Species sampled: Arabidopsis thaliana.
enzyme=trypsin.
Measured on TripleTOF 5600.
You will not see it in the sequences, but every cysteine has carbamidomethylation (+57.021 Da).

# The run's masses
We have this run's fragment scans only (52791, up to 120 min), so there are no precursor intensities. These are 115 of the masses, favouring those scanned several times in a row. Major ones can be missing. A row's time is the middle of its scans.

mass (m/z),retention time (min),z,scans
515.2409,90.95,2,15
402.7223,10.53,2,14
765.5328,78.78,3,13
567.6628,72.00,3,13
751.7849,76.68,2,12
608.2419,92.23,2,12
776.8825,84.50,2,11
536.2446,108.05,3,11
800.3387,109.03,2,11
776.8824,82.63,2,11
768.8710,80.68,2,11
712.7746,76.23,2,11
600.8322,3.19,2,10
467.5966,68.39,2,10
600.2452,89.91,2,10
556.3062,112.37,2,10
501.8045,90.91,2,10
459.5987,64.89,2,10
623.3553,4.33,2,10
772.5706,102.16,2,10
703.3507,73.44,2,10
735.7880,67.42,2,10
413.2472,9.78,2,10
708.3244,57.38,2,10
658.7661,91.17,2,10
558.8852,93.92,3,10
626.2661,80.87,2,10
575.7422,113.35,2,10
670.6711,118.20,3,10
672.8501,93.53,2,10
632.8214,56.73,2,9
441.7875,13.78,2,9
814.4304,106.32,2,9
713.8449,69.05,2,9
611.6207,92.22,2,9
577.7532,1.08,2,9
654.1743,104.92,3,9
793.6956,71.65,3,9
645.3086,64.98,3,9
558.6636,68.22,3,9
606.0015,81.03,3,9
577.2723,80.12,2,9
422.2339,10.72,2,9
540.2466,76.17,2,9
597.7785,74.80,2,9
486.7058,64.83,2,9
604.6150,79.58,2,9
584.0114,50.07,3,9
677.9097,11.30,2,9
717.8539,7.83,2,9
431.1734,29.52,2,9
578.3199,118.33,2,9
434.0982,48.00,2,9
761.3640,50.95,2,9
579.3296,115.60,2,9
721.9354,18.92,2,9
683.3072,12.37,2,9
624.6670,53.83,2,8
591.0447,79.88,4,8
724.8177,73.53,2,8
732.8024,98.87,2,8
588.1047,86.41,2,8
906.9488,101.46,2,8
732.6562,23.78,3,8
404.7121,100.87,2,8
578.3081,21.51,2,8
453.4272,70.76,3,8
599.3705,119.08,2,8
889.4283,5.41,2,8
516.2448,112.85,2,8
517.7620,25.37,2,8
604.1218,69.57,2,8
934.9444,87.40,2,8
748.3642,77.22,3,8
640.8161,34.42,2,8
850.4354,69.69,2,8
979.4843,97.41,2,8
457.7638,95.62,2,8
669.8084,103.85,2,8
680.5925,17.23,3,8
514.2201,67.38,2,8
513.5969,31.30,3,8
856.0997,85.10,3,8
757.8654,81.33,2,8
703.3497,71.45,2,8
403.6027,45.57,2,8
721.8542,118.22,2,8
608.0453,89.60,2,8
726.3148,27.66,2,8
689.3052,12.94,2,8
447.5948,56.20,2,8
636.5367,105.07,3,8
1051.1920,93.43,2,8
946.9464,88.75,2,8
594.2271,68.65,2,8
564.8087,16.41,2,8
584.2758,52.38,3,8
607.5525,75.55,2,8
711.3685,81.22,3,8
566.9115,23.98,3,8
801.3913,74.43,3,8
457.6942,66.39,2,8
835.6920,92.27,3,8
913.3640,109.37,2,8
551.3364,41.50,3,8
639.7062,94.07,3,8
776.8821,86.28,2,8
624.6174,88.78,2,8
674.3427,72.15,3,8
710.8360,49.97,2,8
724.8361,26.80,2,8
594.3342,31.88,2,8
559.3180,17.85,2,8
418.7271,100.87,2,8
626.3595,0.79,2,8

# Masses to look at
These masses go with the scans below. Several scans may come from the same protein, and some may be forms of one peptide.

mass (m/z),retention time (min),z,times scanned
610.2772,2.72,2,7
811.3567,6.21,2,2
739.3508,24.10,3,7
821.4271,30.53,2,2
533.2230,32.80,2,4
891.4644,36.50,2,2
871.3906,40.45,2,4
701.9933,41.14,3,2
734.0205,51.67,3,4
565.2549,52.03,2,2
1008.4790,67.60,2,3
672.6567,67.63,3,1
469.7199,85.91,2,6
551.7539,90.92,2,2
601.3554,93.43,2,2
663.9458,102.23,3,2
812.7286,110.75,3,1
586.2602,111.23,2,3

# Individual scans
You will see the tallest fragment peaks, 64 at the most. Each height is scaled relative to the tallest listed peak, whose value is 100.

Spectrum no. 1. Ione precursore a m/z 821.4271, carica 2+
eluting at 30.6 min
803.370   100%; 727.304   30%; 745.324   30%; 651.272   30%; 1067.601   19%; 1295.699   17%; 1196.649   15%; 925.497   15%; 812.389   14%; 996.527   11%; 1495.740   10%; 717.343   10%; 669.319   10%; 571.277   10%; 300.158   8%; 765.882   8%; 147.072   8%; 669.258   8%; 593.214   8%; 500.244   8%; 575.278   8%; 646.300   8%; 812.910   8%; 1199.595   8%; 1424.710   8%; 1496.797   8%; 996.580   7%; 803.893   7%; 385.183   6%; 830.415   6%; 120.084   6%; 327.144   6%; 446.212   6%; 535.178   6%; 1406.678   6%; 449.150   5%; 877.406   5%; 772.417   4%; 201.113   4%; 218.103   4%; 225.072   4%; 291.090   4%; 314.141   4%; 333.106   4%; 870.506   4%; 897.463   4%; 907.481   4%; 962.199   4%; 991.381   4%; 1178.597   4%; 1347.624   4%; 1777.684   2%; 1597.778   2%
Sequences that fit:
1. GQGSIQQLLAAEVEAQ (confidence 99%)
Fragment assignments:
571.277  b6
575.278  y5
646.300  y6
717.343  y7
812.910  precursor-NH3^2+
830.415  y8
925.497  b9
1067.601  b11
1178.597  b12-H2O
1196.649  b12
1295.699  b13
1424.710  b14

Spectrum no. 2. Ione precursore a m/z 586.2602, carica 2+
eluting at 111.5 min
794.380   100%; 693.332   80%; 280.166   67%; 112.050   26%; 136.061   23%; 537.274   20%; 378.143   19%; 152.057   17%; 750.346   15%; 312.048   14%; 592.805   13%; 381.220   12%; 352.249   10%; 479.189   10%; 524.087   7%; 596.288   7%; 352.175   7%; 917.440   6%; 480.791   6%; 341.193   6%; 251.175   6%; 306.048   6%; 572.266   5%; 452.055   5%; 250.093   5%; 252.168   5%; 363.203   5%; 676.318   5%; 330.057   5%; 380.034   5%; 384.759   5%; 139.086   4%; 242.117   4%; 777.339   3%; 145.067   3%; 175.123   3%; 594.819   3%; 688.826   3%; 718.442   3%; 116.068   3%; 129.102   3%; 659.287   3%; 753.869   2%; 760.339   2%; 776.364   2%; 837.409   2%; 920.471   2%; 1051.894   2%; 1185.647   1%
Sequences that fit:
1. S[Phospho]PITPSGYNR (confidence 90%)
Fragment assignments:
280.166  b3-H3PO4
378.143  b3
479.189  b4
537.274  precursor-H3PO4^2+
693.332  y6
776.364  y7-H2O
794.380  y7

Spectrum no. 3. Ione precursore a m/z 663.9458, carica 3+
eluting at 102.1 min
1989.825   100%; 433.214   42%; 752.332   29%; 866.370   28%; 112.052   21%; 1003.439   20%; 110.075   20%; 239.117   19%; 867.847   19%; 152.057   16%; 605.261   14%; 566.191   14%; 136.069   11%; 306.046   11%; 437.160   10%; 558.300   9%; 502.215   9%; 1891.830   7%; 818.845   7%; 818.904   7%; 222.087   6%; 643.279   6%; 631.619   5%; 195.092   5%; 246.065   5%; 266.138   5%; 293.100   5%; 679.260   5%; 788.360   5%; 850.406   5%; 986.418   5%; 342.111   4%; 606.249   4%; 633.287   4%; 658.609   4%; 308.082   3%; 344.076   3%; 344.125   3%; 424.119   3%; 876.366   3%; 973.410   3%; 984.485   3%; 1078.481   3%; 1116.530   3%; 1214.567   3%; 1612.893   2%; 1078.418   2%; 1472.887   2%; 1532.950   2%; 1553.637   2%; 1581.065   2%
Sequences that fit:
1. THQENS[Phospho]PIHNFGDGNSR (confidence 90%)
Fragment assignments:
239.117  b2
433.214  y4
502.215  y9^2+
605.261  y6
752.332  y7
866.370  y8
867.847  y15-NH3^2+
876.366  y15^2+
986.418  y9-NH3
1003.439  y9
1116.530  y10
1989.825  precursor

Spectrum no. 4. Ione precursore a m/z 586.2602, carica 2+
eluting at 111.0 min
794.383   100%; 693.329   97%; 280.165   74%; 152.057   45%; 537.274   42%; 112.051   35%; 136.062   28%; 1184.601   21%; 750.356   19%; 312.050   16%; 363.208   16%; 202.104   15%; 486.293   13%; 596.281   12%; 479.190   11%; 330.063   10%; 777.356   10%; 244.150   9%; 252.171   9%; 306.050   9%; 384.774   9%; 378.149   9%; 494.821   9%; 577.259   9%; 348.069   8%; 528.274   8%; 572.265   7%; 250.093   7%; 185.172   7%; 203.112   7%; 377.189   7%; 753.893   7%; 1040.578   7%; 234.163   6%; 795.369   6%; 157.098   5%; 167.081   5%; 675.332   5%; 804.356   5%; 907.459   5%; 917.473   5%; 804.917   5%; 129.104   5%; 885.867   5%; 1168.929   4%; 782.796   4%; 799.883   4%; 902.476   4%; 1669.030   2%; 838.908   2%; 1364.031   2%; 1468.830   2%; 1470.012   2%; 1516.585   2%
Same precursor as scan 2 and at about the same time. The peaks in common include that scan's b3, b4, y6 and y7.
Sequences that fit:
1. S[Phospho]PITPSGYNR (confidence 90%)
Fragment assignments:
167.081  b2-H3PO4
280.165  b3-H3PO4
378.149  b3
479.190  b4
537.274  precursor-H3PO4^2+
577.259  precursor-H2O^2+
596.281  y5
675.332  y6-H2O
693.329  y6
777.356  y7-NH3
794.383  y7
907.459  y8

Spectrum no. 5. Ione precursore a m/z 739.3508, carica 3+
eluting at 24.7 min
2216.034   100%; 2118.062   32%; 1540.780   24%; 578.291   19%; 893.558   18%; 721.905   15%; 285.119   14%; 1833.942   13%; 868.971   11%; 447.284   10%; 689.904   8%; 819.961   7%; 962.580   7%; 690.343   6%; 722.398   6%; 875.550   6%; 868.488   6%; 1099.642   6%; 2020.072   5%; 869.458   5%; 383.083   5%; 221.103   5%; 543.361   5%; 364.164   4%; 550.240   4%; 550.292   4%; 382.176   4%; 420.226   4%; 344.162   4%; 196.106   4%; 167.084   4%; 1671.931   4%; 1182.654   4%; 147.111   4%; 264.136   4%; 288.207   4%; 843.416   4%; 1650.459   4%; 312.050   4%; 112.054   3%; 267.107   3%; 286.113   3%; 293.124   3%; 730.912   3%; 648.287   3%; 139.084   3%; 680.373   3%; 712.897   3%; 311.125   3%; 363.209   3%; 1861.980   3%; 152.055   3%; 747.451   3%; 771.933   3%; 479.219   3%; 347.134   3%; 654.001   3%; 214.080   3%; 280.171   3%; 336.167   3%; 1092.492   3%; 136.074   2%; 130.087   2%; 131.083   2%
Sequences that fit:
1. ASGS[Phospho]PPVPVM[Oxidation]HS[Phospho]PPRPVTVK (confidence 75%)
2. AS[Phospho]GSPPVPVM[Oxidation]HS[Phospho]PPRPVTVK (confidence 10%)
The site of the modification is ambiguous.
Fragment assignments, taking the likeliest candidate:
130.087  y1-NH3
131.083  a2
147.111  y1
285.119  b4-H3PO4
382.176  b5-H3PO4
447.284  y8^2+
479.219  b6-H3PO4
543.361  y5
578.291  b7-H3PO4
721.905  y13-H3PO4^2+
819.961  y15-H3PO4^2+
868.488  y16-H3PO4^2+
875.550  y8-H2O
893.558  y8
962.580  y9-H3PO4
1092.492  b11-CH4SO
1099.642  y10-H3PO4
1540.780  y13
1833.942  y16
2216.034  precursor

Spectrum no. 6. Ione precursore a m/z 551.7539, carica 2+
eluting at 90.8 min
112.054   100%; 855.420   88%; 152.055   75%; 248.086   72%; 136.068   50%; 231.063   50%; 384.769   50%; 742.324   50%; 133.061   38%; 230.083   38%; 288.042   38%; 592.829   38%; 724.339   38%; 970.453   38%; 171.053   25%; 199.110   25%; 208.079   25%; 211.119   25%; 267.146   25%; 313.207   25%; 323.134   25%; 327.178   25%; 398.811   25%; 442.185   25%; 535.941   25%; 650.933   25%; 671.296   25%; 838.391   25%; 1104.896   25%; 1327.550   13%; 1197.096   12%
Sequences that fit:
1. DPTQQTAIDN (confidence 98%)
Fragment assignments:
133.061  y1
231.063  y2-NH3
248.086  y2
442.185  b4
671.296  b6
724.339  b7-H2O
742.324  b7
838.391  b8-NH3
855.420  b8
970.453  b9

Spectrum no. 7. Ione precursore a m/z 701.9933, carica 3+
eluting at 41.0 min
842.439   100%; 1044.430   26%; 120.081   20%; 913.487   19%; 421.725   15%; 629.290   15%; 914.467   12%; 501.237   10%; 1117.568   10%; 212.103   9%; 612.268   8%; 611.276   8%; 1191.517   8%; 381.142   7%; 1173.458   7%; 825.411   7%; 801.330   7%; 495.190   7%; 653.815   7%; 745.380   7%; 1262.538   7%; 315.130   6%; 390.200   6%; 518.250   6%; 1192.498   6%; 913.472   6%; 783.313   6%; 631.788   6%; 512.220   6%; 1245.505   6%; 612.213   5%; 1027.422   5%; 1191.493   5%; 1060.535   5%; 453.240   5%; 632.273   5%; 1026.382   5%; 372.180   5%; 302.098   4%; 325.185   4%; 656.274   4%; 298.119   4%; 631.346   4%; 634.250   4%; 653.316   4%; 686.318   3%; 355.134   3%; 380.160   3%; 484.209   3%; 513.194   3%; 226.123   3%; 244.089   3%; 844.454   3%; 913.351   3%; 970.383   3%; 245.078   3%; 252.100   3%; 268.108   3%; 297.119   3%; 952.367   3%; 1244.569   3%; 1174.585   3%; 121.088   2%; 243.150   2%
Sequences that fit:
1. QDATNVGDEGGFAPNIQENK (confidence 99%)
Fragment assignments:
120.081  imm. F
212.103  int. PN
244.089  b2
245.078  int. DE
297.119  b3-H2O
302.098  int. GDE
315.130  b3
325.185  int. PNI
390.200  y3
421.725  y7^2+
501.237  y4-NH3
512.220  b5-H2O
513.194  b5-NH3
518.250  y4
611.276  b6-H2O
612.268  b6-NH3
629.290  b6
631.346  y5
686.318  b7
745.380  y6
783.313  b8-H2O
801.330  b8
825.411  y7-NH3
842.439  y7
913.351  b9-NH3
913.472  y8
970.383  b10-NH3
1044.430  b11
1060.535  y9
1117.568  y10
1173.458  b12-H2O
1174.585  y11
1191.493  b12
1192.498  b12 13C
1245.505  b13-NH3
1262.538  b13

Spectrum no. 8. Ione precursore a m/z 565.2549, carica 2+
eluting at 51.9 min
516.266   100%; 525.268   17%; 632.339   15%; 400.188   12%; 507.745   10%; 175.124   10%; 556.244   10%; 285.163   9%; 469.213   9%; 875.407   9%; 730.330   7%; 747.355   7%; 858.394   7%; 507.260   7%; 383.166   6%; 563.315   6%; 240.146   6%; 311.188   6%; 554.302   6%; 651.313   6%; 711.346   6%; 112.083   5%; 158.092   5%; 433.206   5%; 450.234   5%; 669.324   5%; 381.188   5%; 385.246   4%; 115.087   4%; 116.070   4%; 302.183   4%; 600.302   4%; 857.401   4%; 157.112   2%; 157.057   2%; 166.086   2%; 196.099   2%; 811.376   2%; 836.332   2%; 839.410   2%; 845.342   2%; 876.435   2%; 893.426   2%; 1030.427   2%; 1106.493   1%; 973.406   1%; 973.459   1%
Sequences that fit:
1. RQDS[Phospho]ISSTR (confidence 98%)
Fragment assignments:
158.092  y1-NH3
285.163  b2
383.166  b3-NH3
400.188  b3
433.206  y4-NH3
450.234  y4
469.213  b4-H3PO4
516.266  precursor-H3PO4^2+
556.244  precursor-H2O^2+
563.315  y5
632.339  y6-H3PO4
669.324  b6-H3PO4
747.355  y7-H3PO4
836.332  b7-H2O
845.342  y7
857.401  b8-H3PO4
875.407  y8-H3PO4
973.406  y8

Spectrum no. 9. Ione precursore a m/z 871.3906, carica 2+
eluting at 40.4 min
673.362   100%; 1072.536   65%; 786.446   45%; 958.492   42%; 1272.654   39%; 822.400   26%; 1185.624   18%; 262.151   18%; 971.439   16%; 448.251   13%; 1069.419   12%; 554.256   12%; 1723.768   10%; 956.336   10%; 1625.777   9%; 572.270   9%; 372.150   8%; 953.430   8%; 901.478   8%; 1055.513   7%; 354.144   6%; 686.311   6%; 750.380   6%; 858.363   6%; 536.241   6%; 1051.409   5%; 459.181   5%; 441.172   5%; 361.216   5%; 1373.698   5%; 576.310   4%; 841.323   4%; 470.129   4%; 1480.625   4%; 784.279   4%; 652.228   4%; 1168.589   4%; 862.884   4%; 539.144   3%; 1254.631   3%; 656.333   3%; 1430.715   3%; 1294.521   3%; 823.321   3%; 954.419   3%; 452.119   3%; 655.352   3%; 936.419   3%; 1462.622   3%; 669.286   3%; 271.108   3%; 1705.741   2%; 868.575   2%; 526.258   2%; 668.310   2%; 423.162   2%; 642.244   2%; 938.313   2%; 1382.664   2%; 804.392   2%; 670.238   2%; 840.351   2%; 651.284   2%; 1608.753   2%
Sequences that fit:
1. SGS[Phospho]GTSLNGDLPQSVSR (confidence 95%)
2. S[Phospho]GSGTSLNGDLPQSVSR (confidence 5%)
The site of the modification is ambiguous.
Fragment assignments, taking the likeliest candidate:
262.151  y2
271.108  b4-H3PO4
361.216  y3
372.150  b5-H3PO4
448.251  y4
452.119  b5-H2O
459.181  b6-H3PO4
470.129  b5
539.144  b6-H2O
572.270  b7-H3PO4
576.310  y5
652.228  b7-H2O
655.352  y6-H2O
656.333  y6-NH3
670.238  b7
673.362  y6
686.311  b8-H3PO4
750.380  y15-H3PO4^2+
784.279  b8
786.446  y7
822.400  precursor-H3PO4^2+
858.363  b10-H3PO4
862.884  precursor-NH3^2+
901.478  y8
938.313  b10-H2O
956.336  b10
958.492  y9
971.439  b11-H3PO4
1051.409  b11-H2O
1055.513  y10-NH3
1069.419  b11
1072.536  y10
1168.589  y11-NH3
1185.624  y11
1254.631  y12-H2O
1272.654  y12
1294.521  b13
1373.698  y13
1382.664  b15-H3PO4
1430.715  y14
1462.622  b15-H2O
1480.625  b15

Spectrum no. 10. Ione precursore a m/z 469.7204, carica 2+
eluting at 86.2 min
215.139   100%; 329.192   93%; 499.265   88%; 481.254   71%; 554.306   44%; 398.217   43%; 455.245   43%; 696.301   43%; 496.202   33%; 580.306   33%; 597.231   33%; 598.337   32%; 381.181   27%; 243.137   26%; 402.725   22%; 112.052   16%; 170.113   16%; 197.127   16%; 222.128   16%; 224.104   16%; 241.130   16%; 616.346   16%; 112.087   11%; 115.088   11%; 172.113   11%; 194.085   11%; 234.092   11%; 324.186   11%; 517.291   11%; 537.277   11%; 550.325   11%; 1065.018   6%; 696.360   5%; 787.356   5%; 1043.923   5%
Sequences that fit:
1. EIVTS[Phospho]PGR (confidence 90%)
Fragment assignments:
112.087  imm. R-NH3
215.139  a2
243.137  b2
324.186  b3-H2O
329.192  y3
398.217  y4-H3PO4
499.265  y5-H3PO4
597.231  y5
598.337  y6-H3PO4
696.301  y6

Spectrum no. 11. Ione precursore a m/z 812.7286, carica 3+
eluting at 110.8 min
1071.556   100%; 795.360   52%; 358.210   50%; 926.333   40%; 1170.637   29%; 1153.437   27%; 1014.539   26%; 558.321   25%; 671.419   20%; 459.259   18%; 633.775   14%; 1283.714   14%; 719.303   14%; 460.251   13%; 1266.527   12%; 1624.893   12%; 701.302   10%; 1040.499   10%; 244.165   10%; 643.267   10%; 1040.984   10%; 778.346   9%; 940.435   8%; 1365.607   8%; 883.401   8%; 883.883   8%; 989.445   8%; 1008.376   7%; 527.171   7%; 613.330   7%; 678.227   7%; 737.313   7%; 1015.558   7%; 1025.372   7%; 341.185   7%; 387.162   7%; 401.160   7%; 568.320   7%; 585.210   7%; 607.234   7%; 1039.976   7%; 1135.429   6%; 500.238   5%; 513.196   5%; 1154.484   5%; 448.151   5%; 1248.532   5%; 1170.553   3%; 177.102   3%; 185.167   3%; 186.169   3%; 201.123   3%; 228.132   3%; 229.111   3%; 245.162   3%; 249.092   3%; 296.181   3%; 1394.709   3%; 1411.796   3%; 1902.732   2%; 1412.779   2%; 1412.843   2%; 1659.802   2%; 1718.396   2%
Sequences that fit:
1. M[Oxidation]TTECGTEVQIVGDDLLVTNPK (confidence 99%)
Fragment assignments:
201.123  int. VT
228.132  int. VQ
244.165  y2
249.092  b2
341.185  y3-NH3
358.210  y3
448.151  int. TECG
459.259  y4
558.321  y5
671.419  y6
678.227  b6-H2O
926.333  b8
1014.539  y9
1025.372  b9
1071.556  y10
1135.429  b10-H2O
1153.437  b10
1170.637  y11
1248.532  b11-H2O
1266.527  b11
1283.714  y12
1365.607  b12
1411.796  y13

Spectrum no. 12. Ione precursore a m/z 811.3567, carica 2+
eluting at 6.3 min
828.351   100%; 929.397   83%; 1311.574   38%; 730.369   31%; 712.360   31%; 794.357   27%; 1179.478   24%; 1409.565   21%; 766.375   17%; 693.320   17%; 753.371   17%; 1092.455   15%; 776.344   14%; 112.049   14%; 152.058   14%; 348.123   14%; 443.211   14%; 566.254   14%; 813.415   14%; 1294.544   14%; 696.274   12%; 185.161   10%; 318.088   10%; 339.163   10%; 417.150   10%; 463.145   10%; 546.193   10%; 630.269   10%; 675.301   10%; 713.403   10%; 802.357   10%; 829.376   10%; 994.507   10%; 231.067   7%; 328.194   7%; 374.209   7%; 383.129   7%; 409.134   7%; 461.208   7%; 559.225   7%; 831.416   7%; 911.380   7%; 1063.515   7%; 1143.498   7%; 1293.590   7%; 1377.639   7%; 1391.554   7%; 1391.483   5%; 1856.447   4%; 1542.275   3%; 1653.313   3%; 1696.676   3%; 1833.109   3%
Sequences that fit:
1. LVDDSYTPTASSS[Phospho]AK (confidence 45%)
2. LVDDSYTPTASS[Phospho]SAK (confidence 40%)
3. LVDDSYTPTAS[Phospho]SSAK (confidence 10%)
The site of the modification is ambiguous.
Fragment assignments, taking the likeliest candidate:
374.209  y4-H3PO4
443.211  b4
675.301  b6-H2O
693.320  b6
696.274  y13-H2O^2+
730.369  y8-H3PO4
776.344  b7-H2O
794.357  b7
802.357  precursor-H2O^2+
828.351  y8
831.416  y9-H3PO4
911.380  y9-H2O
929.397  y9
1063.515  b10
1092.455  y10
1179.478  y11
1294.544  y12
1311.574  y13-H3PO4
1377.639  b14-H3PO4
1391.554  y13-H2O
1409.565  y13

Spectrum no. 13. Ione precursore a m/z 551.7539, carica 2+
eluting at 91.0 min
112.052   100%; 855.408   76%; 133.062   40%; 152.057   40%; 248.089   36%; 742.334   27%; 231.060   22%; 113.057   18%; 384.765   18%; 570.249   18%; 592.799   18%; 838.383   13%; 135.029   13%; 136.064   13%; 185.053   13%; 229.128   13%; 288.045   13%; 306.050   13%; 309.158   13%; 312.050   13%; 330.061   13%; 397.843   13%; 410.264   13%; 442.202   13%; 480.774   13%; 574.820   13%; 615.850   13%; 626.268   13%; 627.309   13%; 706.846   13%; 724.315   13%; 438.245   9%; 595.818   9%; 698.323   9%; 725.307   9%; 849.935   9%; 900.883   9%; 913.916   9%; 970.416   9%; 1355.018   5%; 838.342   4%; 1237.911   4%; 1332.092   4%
The same precursor as scan 6 and at about the same time. Shared peaks include scan 6's b7, b8, y1 and y2.
Sequences that fit:
1. DPTQQTAIDN (confidence 99%)
Fragment assignments:
133.062  y1
231.060  y2-NH3
248.089  y2
442.202  b4
570.249  b5
627.309  int. PTQQTA
724.315  b7-H2O
725.307  b7-NH3
742.334  b7
838.383  b8-NH3
855.408  b8

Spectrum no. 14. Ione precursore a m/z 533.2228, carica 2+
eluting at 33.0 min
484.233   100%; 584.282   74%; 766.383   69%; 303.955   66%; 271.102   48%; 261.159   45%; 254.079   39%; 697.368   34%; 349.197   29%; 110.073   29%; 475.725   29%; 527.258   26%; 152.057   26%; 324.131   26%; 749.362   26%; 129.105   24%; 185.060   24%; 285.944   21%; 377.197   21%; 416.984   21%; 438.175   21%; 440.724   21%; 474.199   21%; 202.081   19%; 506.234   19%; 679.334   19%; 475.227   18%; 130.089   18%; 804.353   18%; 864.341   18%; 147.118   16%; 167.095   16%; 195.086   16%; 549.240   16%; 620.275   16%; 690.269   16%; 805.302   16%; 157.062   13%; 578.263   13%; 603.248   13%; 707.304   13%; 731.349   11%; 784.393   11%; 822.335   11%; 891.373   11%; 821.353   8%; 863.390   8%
Sequences that fit:
1. SNS[Phospho]LGHENK (confidence 90%)
2. S[Phospho]NSLGHENK (confidence 10%)
The site of the modification is ambiguous.
Fragment assignments, taking the likeliest candidate:
110.073  imm. H
130.089  y1-NH3
185.060  b2-NH3
202.081  b2
261.159  y2
271.102  b3-H3PO4
324.131  int. GHE
438.175  int. GHEN
440.724  y8-H3PO4^2+
484.233  precursor-H3PO4^2+
527.258  y4
578.263  b6-H3PO4
584.282  y5
697.368  y6
707.304  b7-H3PO4
766.383  y7-H3PO4
805.302  b7
821.353  b8-H3PO4

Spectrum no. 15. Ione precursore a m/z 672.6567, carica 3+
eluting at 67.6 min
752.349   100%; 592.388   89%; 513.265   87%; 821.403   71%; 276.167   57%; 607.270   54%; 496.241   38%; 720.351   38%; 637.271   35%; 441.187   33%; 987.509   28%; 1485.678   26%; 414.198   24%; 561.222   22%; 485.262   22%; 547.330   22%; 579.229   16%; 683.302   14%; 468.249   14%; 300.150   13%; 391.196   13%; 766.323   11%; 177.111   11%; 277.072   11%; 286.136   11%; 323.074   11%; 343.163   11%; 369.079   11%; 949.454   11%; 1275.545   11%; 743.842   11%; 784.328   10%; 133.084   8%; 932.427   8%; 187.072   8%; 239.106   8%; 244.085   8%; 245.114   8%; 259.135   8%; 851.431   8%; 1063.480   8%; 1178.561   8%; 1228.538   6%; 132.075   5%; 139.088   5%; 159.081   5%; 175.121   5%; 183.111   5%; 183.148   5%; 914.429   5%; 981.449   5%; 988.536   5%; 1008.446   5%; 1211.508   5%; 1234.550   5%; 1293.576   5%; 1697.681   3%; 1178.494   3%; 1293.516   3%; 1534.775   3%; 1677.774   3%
Sequences that fit:
1. ADLNVPLDDNQTITDDTR (confidence 99%)
Fragment assignments:
175.121  y1
187.072  b2
259.135  y2-NH3
276.167  y2
300.150  b3
343.163  int. DLN
391.196  y3
414.198  b4
496.241  b5-NH3
513.265  b5
607.270  y5
683.302  int. PLDDNQ
720.351  y6
743.842  y13-NH3^2+
752.349  y13^2+
821.403  y7
932.427  y8-NH3
949.454  y8
1063.480  y9
1275.545  y11-H2O
1293.576  y11
1485.678  y13-H2O

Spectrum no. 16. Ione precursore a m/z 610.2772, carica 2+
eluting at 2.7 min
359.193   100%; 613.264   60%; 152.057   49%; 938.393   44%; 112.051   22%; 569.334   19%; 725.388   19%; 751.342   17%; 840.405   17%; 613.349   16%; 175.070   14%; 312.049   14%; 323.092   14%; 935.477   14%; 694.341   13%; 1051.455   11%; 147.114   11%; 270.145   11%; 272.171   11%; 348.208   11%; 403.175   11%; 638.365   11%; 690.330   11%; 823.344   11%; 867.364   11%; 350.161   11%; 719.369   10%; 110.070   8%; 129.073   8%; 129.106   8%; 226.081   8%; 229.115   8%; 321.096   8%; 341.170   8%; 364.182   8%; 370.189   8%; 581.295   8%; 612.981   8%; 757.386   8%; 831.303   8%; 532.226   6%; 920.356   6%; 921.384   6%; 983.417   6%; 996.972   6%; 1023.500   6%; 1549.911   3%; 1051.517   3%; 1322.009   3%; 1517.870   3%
Sequences that fit: no reliable match

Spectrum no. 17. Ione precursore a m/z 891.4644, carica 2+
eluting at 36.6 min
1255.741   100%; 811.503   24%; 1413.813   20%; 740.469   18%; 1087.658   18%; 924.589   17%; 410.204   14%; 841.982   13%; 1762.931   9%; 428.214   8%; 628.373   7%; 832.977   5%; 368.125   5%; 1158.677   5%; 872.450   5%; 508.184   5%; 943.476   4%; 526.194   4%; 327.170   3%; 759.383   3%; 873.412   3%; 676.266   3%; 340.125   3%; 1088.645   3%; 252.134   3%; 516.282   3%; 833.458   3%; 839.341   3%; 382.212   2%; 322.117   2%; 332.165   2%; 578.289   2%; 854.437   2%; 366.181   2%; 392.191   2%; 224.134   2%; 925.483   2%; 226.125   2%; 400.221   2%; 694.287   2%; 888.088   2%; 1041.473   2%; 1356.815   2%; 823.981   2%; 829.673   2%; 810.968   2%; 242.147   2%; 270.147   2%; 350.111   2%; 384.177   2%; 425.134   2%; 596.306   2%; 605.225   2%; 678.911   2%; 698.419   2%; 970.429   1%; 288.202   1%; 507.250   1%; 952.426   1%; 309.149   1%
Sequences that fit: not identified

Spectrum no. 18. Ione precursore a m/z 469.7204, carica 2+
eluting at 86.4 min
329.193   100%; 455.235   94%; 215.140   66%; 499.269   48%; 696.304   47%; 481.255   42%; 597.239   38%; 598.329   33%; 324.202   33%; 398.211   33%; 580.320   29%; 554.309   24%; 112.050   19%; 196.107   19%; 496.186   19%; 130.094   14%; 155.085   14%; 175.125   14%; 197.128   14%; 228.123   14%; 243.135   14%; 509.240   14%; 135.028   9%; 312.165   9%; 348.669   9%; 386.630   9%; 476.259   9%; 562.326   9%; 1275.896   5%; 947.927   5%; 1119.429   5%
The same precursor as scan 10 and at about the same time. Recurring here: scan 10's b2, y3, y5 and y6.
Sequences that fit:
1. EIVTS[Phospho]PGR (confidence 99%)
Fragment assignments:
215.140  a2
243.135  b2
312.165  y3-NH3
329.193  y3
398.211  y4-H3PO4
496.186  y4
499.269  y5-H3PO4
597.239  y5
598.329  y6-H3PO4
696.304  y6

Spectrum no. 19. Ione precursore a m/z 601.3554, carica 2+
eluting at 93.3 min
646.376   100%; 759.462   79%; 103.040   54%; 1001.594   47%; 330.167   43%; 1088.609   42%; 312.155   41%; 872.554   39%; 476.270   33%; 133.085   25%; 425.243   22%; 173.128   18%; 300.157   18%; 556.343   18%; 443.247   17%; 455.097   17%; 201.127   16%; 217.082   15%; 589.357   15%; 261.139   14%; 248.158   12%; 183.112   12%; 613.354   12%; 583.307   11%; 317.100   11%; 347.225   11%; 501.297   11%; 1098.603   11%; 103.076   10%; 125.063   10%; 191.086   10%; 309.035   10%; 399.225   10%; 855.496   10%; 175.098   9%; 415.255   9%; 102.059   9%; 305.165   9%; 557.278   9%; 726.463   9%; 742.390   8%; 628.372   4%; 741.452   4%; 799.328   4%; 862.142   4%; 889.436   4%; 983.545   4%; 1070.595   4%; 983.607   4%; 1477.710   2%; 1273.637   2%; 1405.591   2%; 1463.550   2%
Sequences that fit:
1. LSELLGIEVTK (confidence 99%)
Fragment assignments:
173.128  a2
183.112  b2-H2O
201.127  b2
217.082  int. SE
248.158  y2
300.157  int. GIE
312.155  b3-H2O
330.167  b3
347.225  y3
399.225  int. GIEV
415.255  a4
425.243  b4-H2O
443.247  b4
476.270  y4
501.297  y9^2+
556.343  b5
589.357  y5
613.354  b6
628.372  y6-H2O
646.376  y6
741.452  y7-H2O
759.462  y7
855.496  b8
872.554  y8
1001.594  y9
1070.595  y10-H2O
1088.609  y10

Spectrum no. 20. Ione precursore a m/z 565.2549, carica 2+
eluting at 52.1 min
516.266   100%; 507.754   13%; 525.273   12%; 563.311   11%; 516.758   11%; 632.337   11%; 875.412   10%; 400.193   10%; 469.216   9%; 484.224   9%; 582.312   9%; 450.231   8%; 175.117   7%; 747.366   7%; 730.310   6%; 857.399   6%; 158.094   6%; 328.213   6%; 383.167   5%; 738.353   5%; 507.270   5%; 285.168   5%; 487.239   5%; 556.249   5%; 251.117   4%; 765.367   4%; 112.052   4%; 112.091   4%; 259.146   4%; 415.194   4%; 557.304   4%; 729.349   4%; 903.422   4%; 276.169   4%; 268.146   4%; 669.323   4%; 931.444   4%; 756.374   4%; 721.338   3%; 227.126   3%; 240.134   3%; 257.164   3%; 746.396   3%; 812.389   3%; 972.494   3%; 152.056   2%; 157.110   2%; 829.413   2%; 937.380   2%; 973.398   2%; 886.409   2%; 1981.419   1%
The same precursor as scan 8 and at about the same time. The peaks in common include scan 8's b2, b3, y4, y5 and y8.
Sequences that fit:
1. RQDS[Phospho]ISSTR (confidence 99%)
Fragment assignments:
157.110  y1-H2O
158.094  y1-NH3
175.117  y1
276.169  y2
285.168  b2
383.167  b3-NH3
400.193  b3
450.231  y4
469.216  b4-H3PO4
516.266  precursor-H3PO4^2+
556.249  precursor-H2O^2+
563.311  y5
632.337  y6-H3PO4
669.323  b6-H3PO4
730.310  y6
747.366  y7-H3PO4
756.374  b7-H3PO4
857.399  b8-H3PO4
875.412  y8-H3PO4
937.380  b8-H2O
973.398  y8

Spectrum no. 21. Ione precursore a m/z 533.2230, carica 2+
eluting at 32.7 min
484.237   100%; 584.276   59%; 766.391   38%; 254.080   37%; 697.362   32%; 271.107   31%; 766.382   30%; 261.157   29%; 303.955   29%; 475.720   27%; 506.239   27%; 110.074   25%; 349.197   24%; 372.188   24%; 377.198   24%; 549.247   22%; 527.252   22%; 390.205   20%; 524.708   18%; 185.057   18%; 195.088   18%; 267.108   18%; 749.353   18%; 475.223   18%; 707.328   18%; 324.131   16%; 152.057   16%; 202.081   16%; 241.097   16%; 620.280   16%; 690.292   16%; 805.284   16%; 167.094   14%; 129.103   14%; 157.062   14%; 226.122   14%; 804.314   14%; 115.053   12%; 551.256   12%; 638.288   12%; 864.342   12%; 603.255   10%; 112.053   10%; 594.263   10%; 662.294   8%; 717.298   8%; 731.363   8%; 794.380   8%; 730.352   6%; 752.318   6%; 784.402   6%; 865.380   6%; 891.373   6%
Same precursor as scan 14 and at about the same time. Shared peaks include that scan's b2, b7, y2, y4, y5 and y6.
Sequences that fit:
1. SNS[Phospho]LGHENK (confidence 85%)
2. S[Phospho]NSLGHENK (confidence 10%)
The site of the modification is ambiguous.
Fragment assignments, taking the likeliest candidate:
110.074  imm. H
129.103  y1-H2O
167.094  int. GH-CO
185.057  b2-NH3
195.088  int. GH
202.081  b2
261.157  y2
267.108  int. HE
271.107  b3-H3PO4
324.131  int. GHE
372.188  y3-H2O
390.205  y3
484.237  precursor-H3PO4^2+
524.708  precursor-NH3^2+
527.252  y4
584.276  y5
697.362  y6
766.382  y7-H3PO4
805.284  b7

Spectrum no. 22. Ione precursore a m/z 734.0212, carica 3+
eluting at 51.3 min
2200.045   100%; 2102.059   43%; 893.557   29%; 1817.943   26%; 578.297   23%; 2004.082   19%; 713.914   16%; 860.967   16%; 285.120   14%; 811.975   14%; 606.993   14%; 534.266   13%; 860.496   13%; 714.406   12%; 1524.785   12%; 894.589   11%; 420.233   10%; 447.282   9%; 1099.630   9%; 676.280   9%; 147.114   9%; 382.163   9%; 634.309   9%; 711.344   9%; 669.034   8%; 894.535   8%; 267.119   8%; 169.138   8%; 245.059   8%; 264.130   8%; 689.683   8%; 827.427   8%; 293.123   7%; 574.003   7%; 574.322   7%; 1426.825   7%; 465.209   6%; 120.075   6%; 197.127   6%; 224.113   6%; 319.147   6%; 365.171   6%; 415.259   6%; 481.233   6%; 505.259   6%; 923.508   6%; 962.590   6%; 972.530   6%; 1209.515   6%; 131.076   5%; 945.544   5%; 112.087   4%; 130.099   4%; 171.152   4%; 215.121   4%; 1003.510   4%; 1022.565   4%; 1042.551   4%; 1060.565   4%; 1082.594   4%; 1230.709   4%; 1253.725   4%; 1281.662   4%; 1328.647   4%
Sequences that fit:
1. ASGS[Phospho]PPVPVMHS[Phospho]PPRPVTVK (confidence 65%)
2. AS[Phospho]GSPPVPVMHS[Phospho]PPRPVTVK (confidence 20%)
The site of the modification is ambiguous.
Fragment assignments, taking the likeliest candidate:
112.087  imm. R-NH3
147.114  y1
285.120  b4-H3PO4
447.282  y8^2+
578.297  b7-H3PO4
676.280  b7
713.914  y13-H3PO4^2+
811.975  y15-H3PO4^2+
860.496  y16-H3PO4^2+
860.967  y15^2+
893.557  y8
962.590  y9-H3PO4
1042.551  y9-H2O
1060.565  y9
1099.630  y10-H3PO4
1209.515  b12-H3PO4
1230.709  y11-H3PO4
1328.647  y11
1426.825  y13-H3PO4
1524.785  y13
1817.943  y16
2200.045  precursor

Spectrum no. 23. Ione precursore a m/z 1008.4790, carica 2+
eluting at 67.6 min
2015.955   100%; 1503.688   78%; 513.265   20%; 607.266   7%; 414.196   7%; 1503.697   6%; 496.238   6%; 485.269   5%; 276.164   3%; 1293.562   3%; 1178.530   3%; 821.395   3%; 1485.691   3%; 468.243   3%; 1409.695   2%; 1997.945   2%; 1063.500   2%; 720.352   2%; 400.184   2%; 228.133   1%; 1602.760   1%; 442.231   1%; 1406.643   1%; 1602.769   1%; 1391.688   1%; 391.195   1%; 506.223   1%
The same neutral mass as scan 15, at another charge and at about the same time. Shared peaks include scan 15's b5, y2, y3, y5, y6, y7, y9 and y11.
Sequences that fit:
1. ADLNVPLDDNQTITDDTR (confidence 99%)
Fragment assignments:
228.133  int. LN
276.164  y2
391.195  y3
414.196  b4
442.231  int. DLNV
485.269  a5
496.238  b5-NH3
506.223  y4
513.265  b5
607.266  y5
720.352  y6
821.395  y7
1063.500  y9
1178.530  y10
1293.562  y11
1391.688  b13-H2O
1406.643  y12
1409.695  b13
1485.691  y13-H2O
1503.688  y13
1602.760  y14
2015.955  precursor

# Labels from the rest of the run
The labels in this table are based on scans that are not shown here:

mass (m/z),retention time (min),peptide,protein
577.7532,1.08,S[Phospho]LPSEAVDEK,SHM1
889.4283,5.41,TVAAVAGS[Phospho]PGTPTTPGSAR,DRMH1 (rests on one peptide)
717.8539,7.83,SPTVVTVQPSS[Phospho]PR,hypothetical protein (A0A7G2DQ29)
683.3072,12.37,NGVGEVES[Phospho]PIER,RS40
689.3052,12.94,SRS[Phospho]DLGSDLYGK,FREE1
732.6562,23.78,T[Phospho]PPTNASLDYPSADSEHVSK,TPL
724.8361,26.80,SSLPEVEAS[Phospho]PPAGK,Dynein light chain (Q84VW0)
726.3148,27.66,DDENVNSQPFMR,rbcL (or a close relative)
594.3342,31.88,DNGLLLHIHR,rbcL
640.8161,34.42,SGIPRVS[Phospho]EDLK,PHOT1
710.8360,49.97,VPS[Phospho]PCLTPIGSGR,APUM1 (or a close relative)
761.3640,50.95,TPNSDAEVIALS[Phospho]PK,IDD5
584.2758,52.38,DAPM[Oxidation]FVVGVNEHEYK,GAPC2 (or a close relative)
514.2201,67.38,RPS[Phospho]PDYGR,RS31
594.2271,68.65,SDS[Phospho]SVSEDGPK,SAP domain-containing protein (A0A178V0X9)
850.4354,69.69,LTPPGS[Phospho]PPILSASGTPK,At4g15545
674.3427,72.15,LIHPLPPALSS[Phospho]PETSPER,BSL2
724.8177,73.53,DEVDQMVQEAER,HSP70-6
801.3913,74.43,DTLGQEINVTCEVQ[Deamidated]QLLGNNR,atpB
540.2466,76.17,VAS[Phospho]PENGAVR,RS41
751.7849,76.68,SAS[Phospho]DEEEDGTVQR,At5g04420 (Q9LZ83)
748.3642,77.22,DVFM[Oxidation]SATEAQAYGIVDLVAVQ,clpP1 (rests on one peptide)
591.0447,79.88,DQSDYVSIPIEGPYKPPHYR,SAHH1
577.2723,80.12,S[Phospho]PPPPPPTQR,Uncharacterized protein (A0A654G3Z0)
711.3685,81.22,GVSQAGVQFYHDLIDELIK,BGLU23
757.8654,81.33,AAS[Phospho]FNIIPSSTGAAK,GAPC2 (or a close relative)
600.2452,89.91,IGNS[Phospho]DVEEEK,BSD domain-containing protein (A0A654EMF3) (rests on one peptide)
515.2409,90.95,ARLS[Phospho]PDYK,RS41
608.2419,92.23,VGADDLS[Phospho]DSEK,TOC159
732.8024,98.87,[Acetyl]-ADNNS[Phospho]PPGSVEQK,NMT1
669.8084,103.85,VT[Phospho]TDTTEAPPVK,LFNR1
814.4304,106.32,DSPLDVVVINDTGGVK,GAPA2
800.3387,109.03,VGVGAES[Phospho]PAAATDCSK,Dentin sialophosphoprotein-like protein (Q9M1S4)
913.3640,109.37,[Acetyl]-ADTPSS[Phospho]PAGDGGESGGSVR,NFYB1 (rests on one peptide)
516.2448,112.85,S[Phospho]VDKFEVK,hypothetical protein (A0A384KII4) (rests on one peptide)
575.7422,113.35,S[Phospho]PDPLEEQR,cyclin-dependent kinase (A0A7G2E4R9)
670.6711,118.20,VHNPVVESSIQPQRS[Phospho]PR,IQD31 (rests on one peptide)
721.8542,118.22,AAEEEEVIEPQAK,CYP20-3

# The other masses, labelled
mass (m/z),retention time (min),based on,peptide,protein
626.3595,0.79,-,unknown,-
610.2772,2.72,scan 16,unknown,-
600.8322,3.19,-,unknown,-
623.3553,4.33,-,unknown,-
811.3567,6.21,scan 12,LVDDSYTPTASSS[Phospho]AK (site uncertain),MAG5
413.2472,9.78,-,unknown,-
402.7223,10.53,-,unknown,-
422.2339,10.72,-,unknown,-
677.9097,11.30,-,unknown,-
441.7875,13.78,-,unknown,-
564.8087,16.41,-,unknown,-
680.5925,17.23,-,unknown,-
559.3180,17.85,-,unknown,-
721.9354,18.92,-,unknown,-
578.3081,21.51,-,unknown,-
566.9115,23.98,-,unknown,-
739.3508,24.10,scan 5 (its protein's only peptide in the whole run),ASGS[Phospho]PPVPVM[Oxidation]HS[Phospho]PPRPVTVK (site uncertain),SKIP (rests on one peptide)
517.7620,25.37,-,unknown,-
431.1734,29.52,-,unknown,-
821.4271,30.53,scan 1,GQGSIQQLLAAEVEAQ,VHA-G1
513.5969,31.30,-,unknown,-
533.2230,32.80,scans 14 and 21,SNS[Phospho]LGHENK (site uncertain),MAG5
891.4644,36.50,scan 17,unknown,-
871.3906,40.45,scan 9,SGS[Phospho]GTSLNGDLPQSVSR (site uncertain),MAG5
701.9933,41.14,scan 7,QDATNVGDEGGFAPNIQENK,ENO2
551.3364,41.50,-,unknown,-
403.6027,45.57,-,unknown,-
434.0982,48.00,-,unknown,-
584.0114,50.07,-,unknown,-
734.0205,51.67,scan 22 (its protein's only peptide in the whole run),ASGS[Phospho]PPVPVMHS[Phospho]PPRPVTVK (site uncertain),SKIP (rests on one peptide)
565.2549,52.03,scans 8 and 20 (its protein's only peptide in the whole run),RQDS[Phospho]ISSTR,F1L3.1 (Q9LNS2) (rests on one peptide)
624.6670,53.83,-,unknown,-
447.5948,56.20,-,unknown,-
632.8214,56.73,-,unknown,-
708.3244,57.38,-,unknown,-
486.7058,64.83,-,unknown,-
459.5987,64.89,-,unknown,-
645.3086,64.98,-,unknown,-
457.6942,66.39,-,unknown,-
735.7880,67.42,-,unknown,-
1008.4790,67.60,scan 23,ADLNVPLDDNQTITDDTR,PGK1
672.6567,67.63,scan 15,ADLNVPLDDNQTITDDTR,PGK1
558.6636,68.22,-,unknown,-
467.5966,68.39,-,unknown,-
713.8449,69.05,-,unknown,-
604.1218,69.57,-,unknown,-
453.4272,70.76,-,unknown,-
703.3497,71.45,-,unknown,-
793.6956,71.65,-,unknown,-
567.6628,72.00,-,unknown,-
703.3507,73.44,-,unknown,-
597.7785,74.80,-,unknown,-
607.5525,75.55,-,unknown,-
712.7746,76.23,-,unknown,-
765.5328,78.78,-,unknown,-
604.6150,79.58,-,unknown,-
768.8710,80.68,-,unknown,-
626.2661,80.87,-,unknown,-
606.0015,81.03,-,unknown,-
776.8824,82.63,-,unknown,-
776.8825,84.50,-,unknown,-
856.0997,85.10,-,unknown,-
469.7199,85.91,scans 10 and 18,EIVTS[Phospho]PGR,CDKC-1 (or a close relative)
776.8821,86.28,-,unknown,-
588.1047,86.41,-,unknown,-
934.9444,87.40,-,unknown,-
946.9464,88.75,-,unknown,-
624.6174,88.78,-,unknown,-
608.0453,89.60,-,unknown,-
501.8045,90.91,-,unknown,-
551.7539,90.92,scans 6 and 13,DPTQQTAIDN,ENO2
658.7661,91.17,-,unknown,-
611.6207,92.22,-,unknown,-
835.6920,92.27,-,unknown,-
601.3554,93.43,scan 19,LSELLGIEVTK,PGK1
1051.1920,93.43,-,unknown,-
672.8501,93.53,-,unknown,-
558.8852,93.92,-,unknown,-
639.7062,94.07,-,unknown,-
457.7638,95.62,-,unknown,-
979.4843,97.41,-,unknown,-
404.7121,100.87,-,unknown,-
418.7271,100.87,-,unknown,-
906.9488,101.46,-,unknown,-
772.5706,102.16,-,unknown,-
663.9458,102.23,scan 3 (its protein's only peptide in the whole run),THQENS[Phospho]PIHNFGDGNSR,MDN1 (rests on one peptide)
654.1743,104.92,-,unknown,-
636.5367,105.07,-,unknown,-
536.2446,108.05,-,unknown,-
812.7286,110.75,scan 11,M[Oxidation]TTECGTEVQIVGDDLLVTNPK,ENO2
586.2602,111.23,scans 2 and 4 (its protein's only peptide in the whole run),S[Phospho]PITPSGYNR,CCHC-type domain-containing protein (A0A654FI58) (rests on one peptide)
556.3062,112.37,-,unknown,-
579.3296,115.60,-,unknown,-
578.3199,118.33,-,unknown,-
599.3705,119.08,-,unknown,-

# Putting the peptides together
- Scans 6, 7, 11 and 13: 3 peptides of Bifunctional enolase 2/transcriptional activator (ENO2, P25696). These scans cover residues 82-91, 207-226 and 314-335 of its 444 residues.
- Scans 9, 12, 14 and 21: 3 peptides of Protein transport protein SEC16A homolog (MAG5, Q9FGK9). These scans cover residues 21-35, 1134-1142 and 1290-1306 of its 1350 residues.
- Scans 15, 19 and 23: 2 peptides of Phosphoglycerate kinase 1, chloroplastic (PGK1, Q9LD57). These scans cover residues 99-116 and 159-169 of its 481 residues.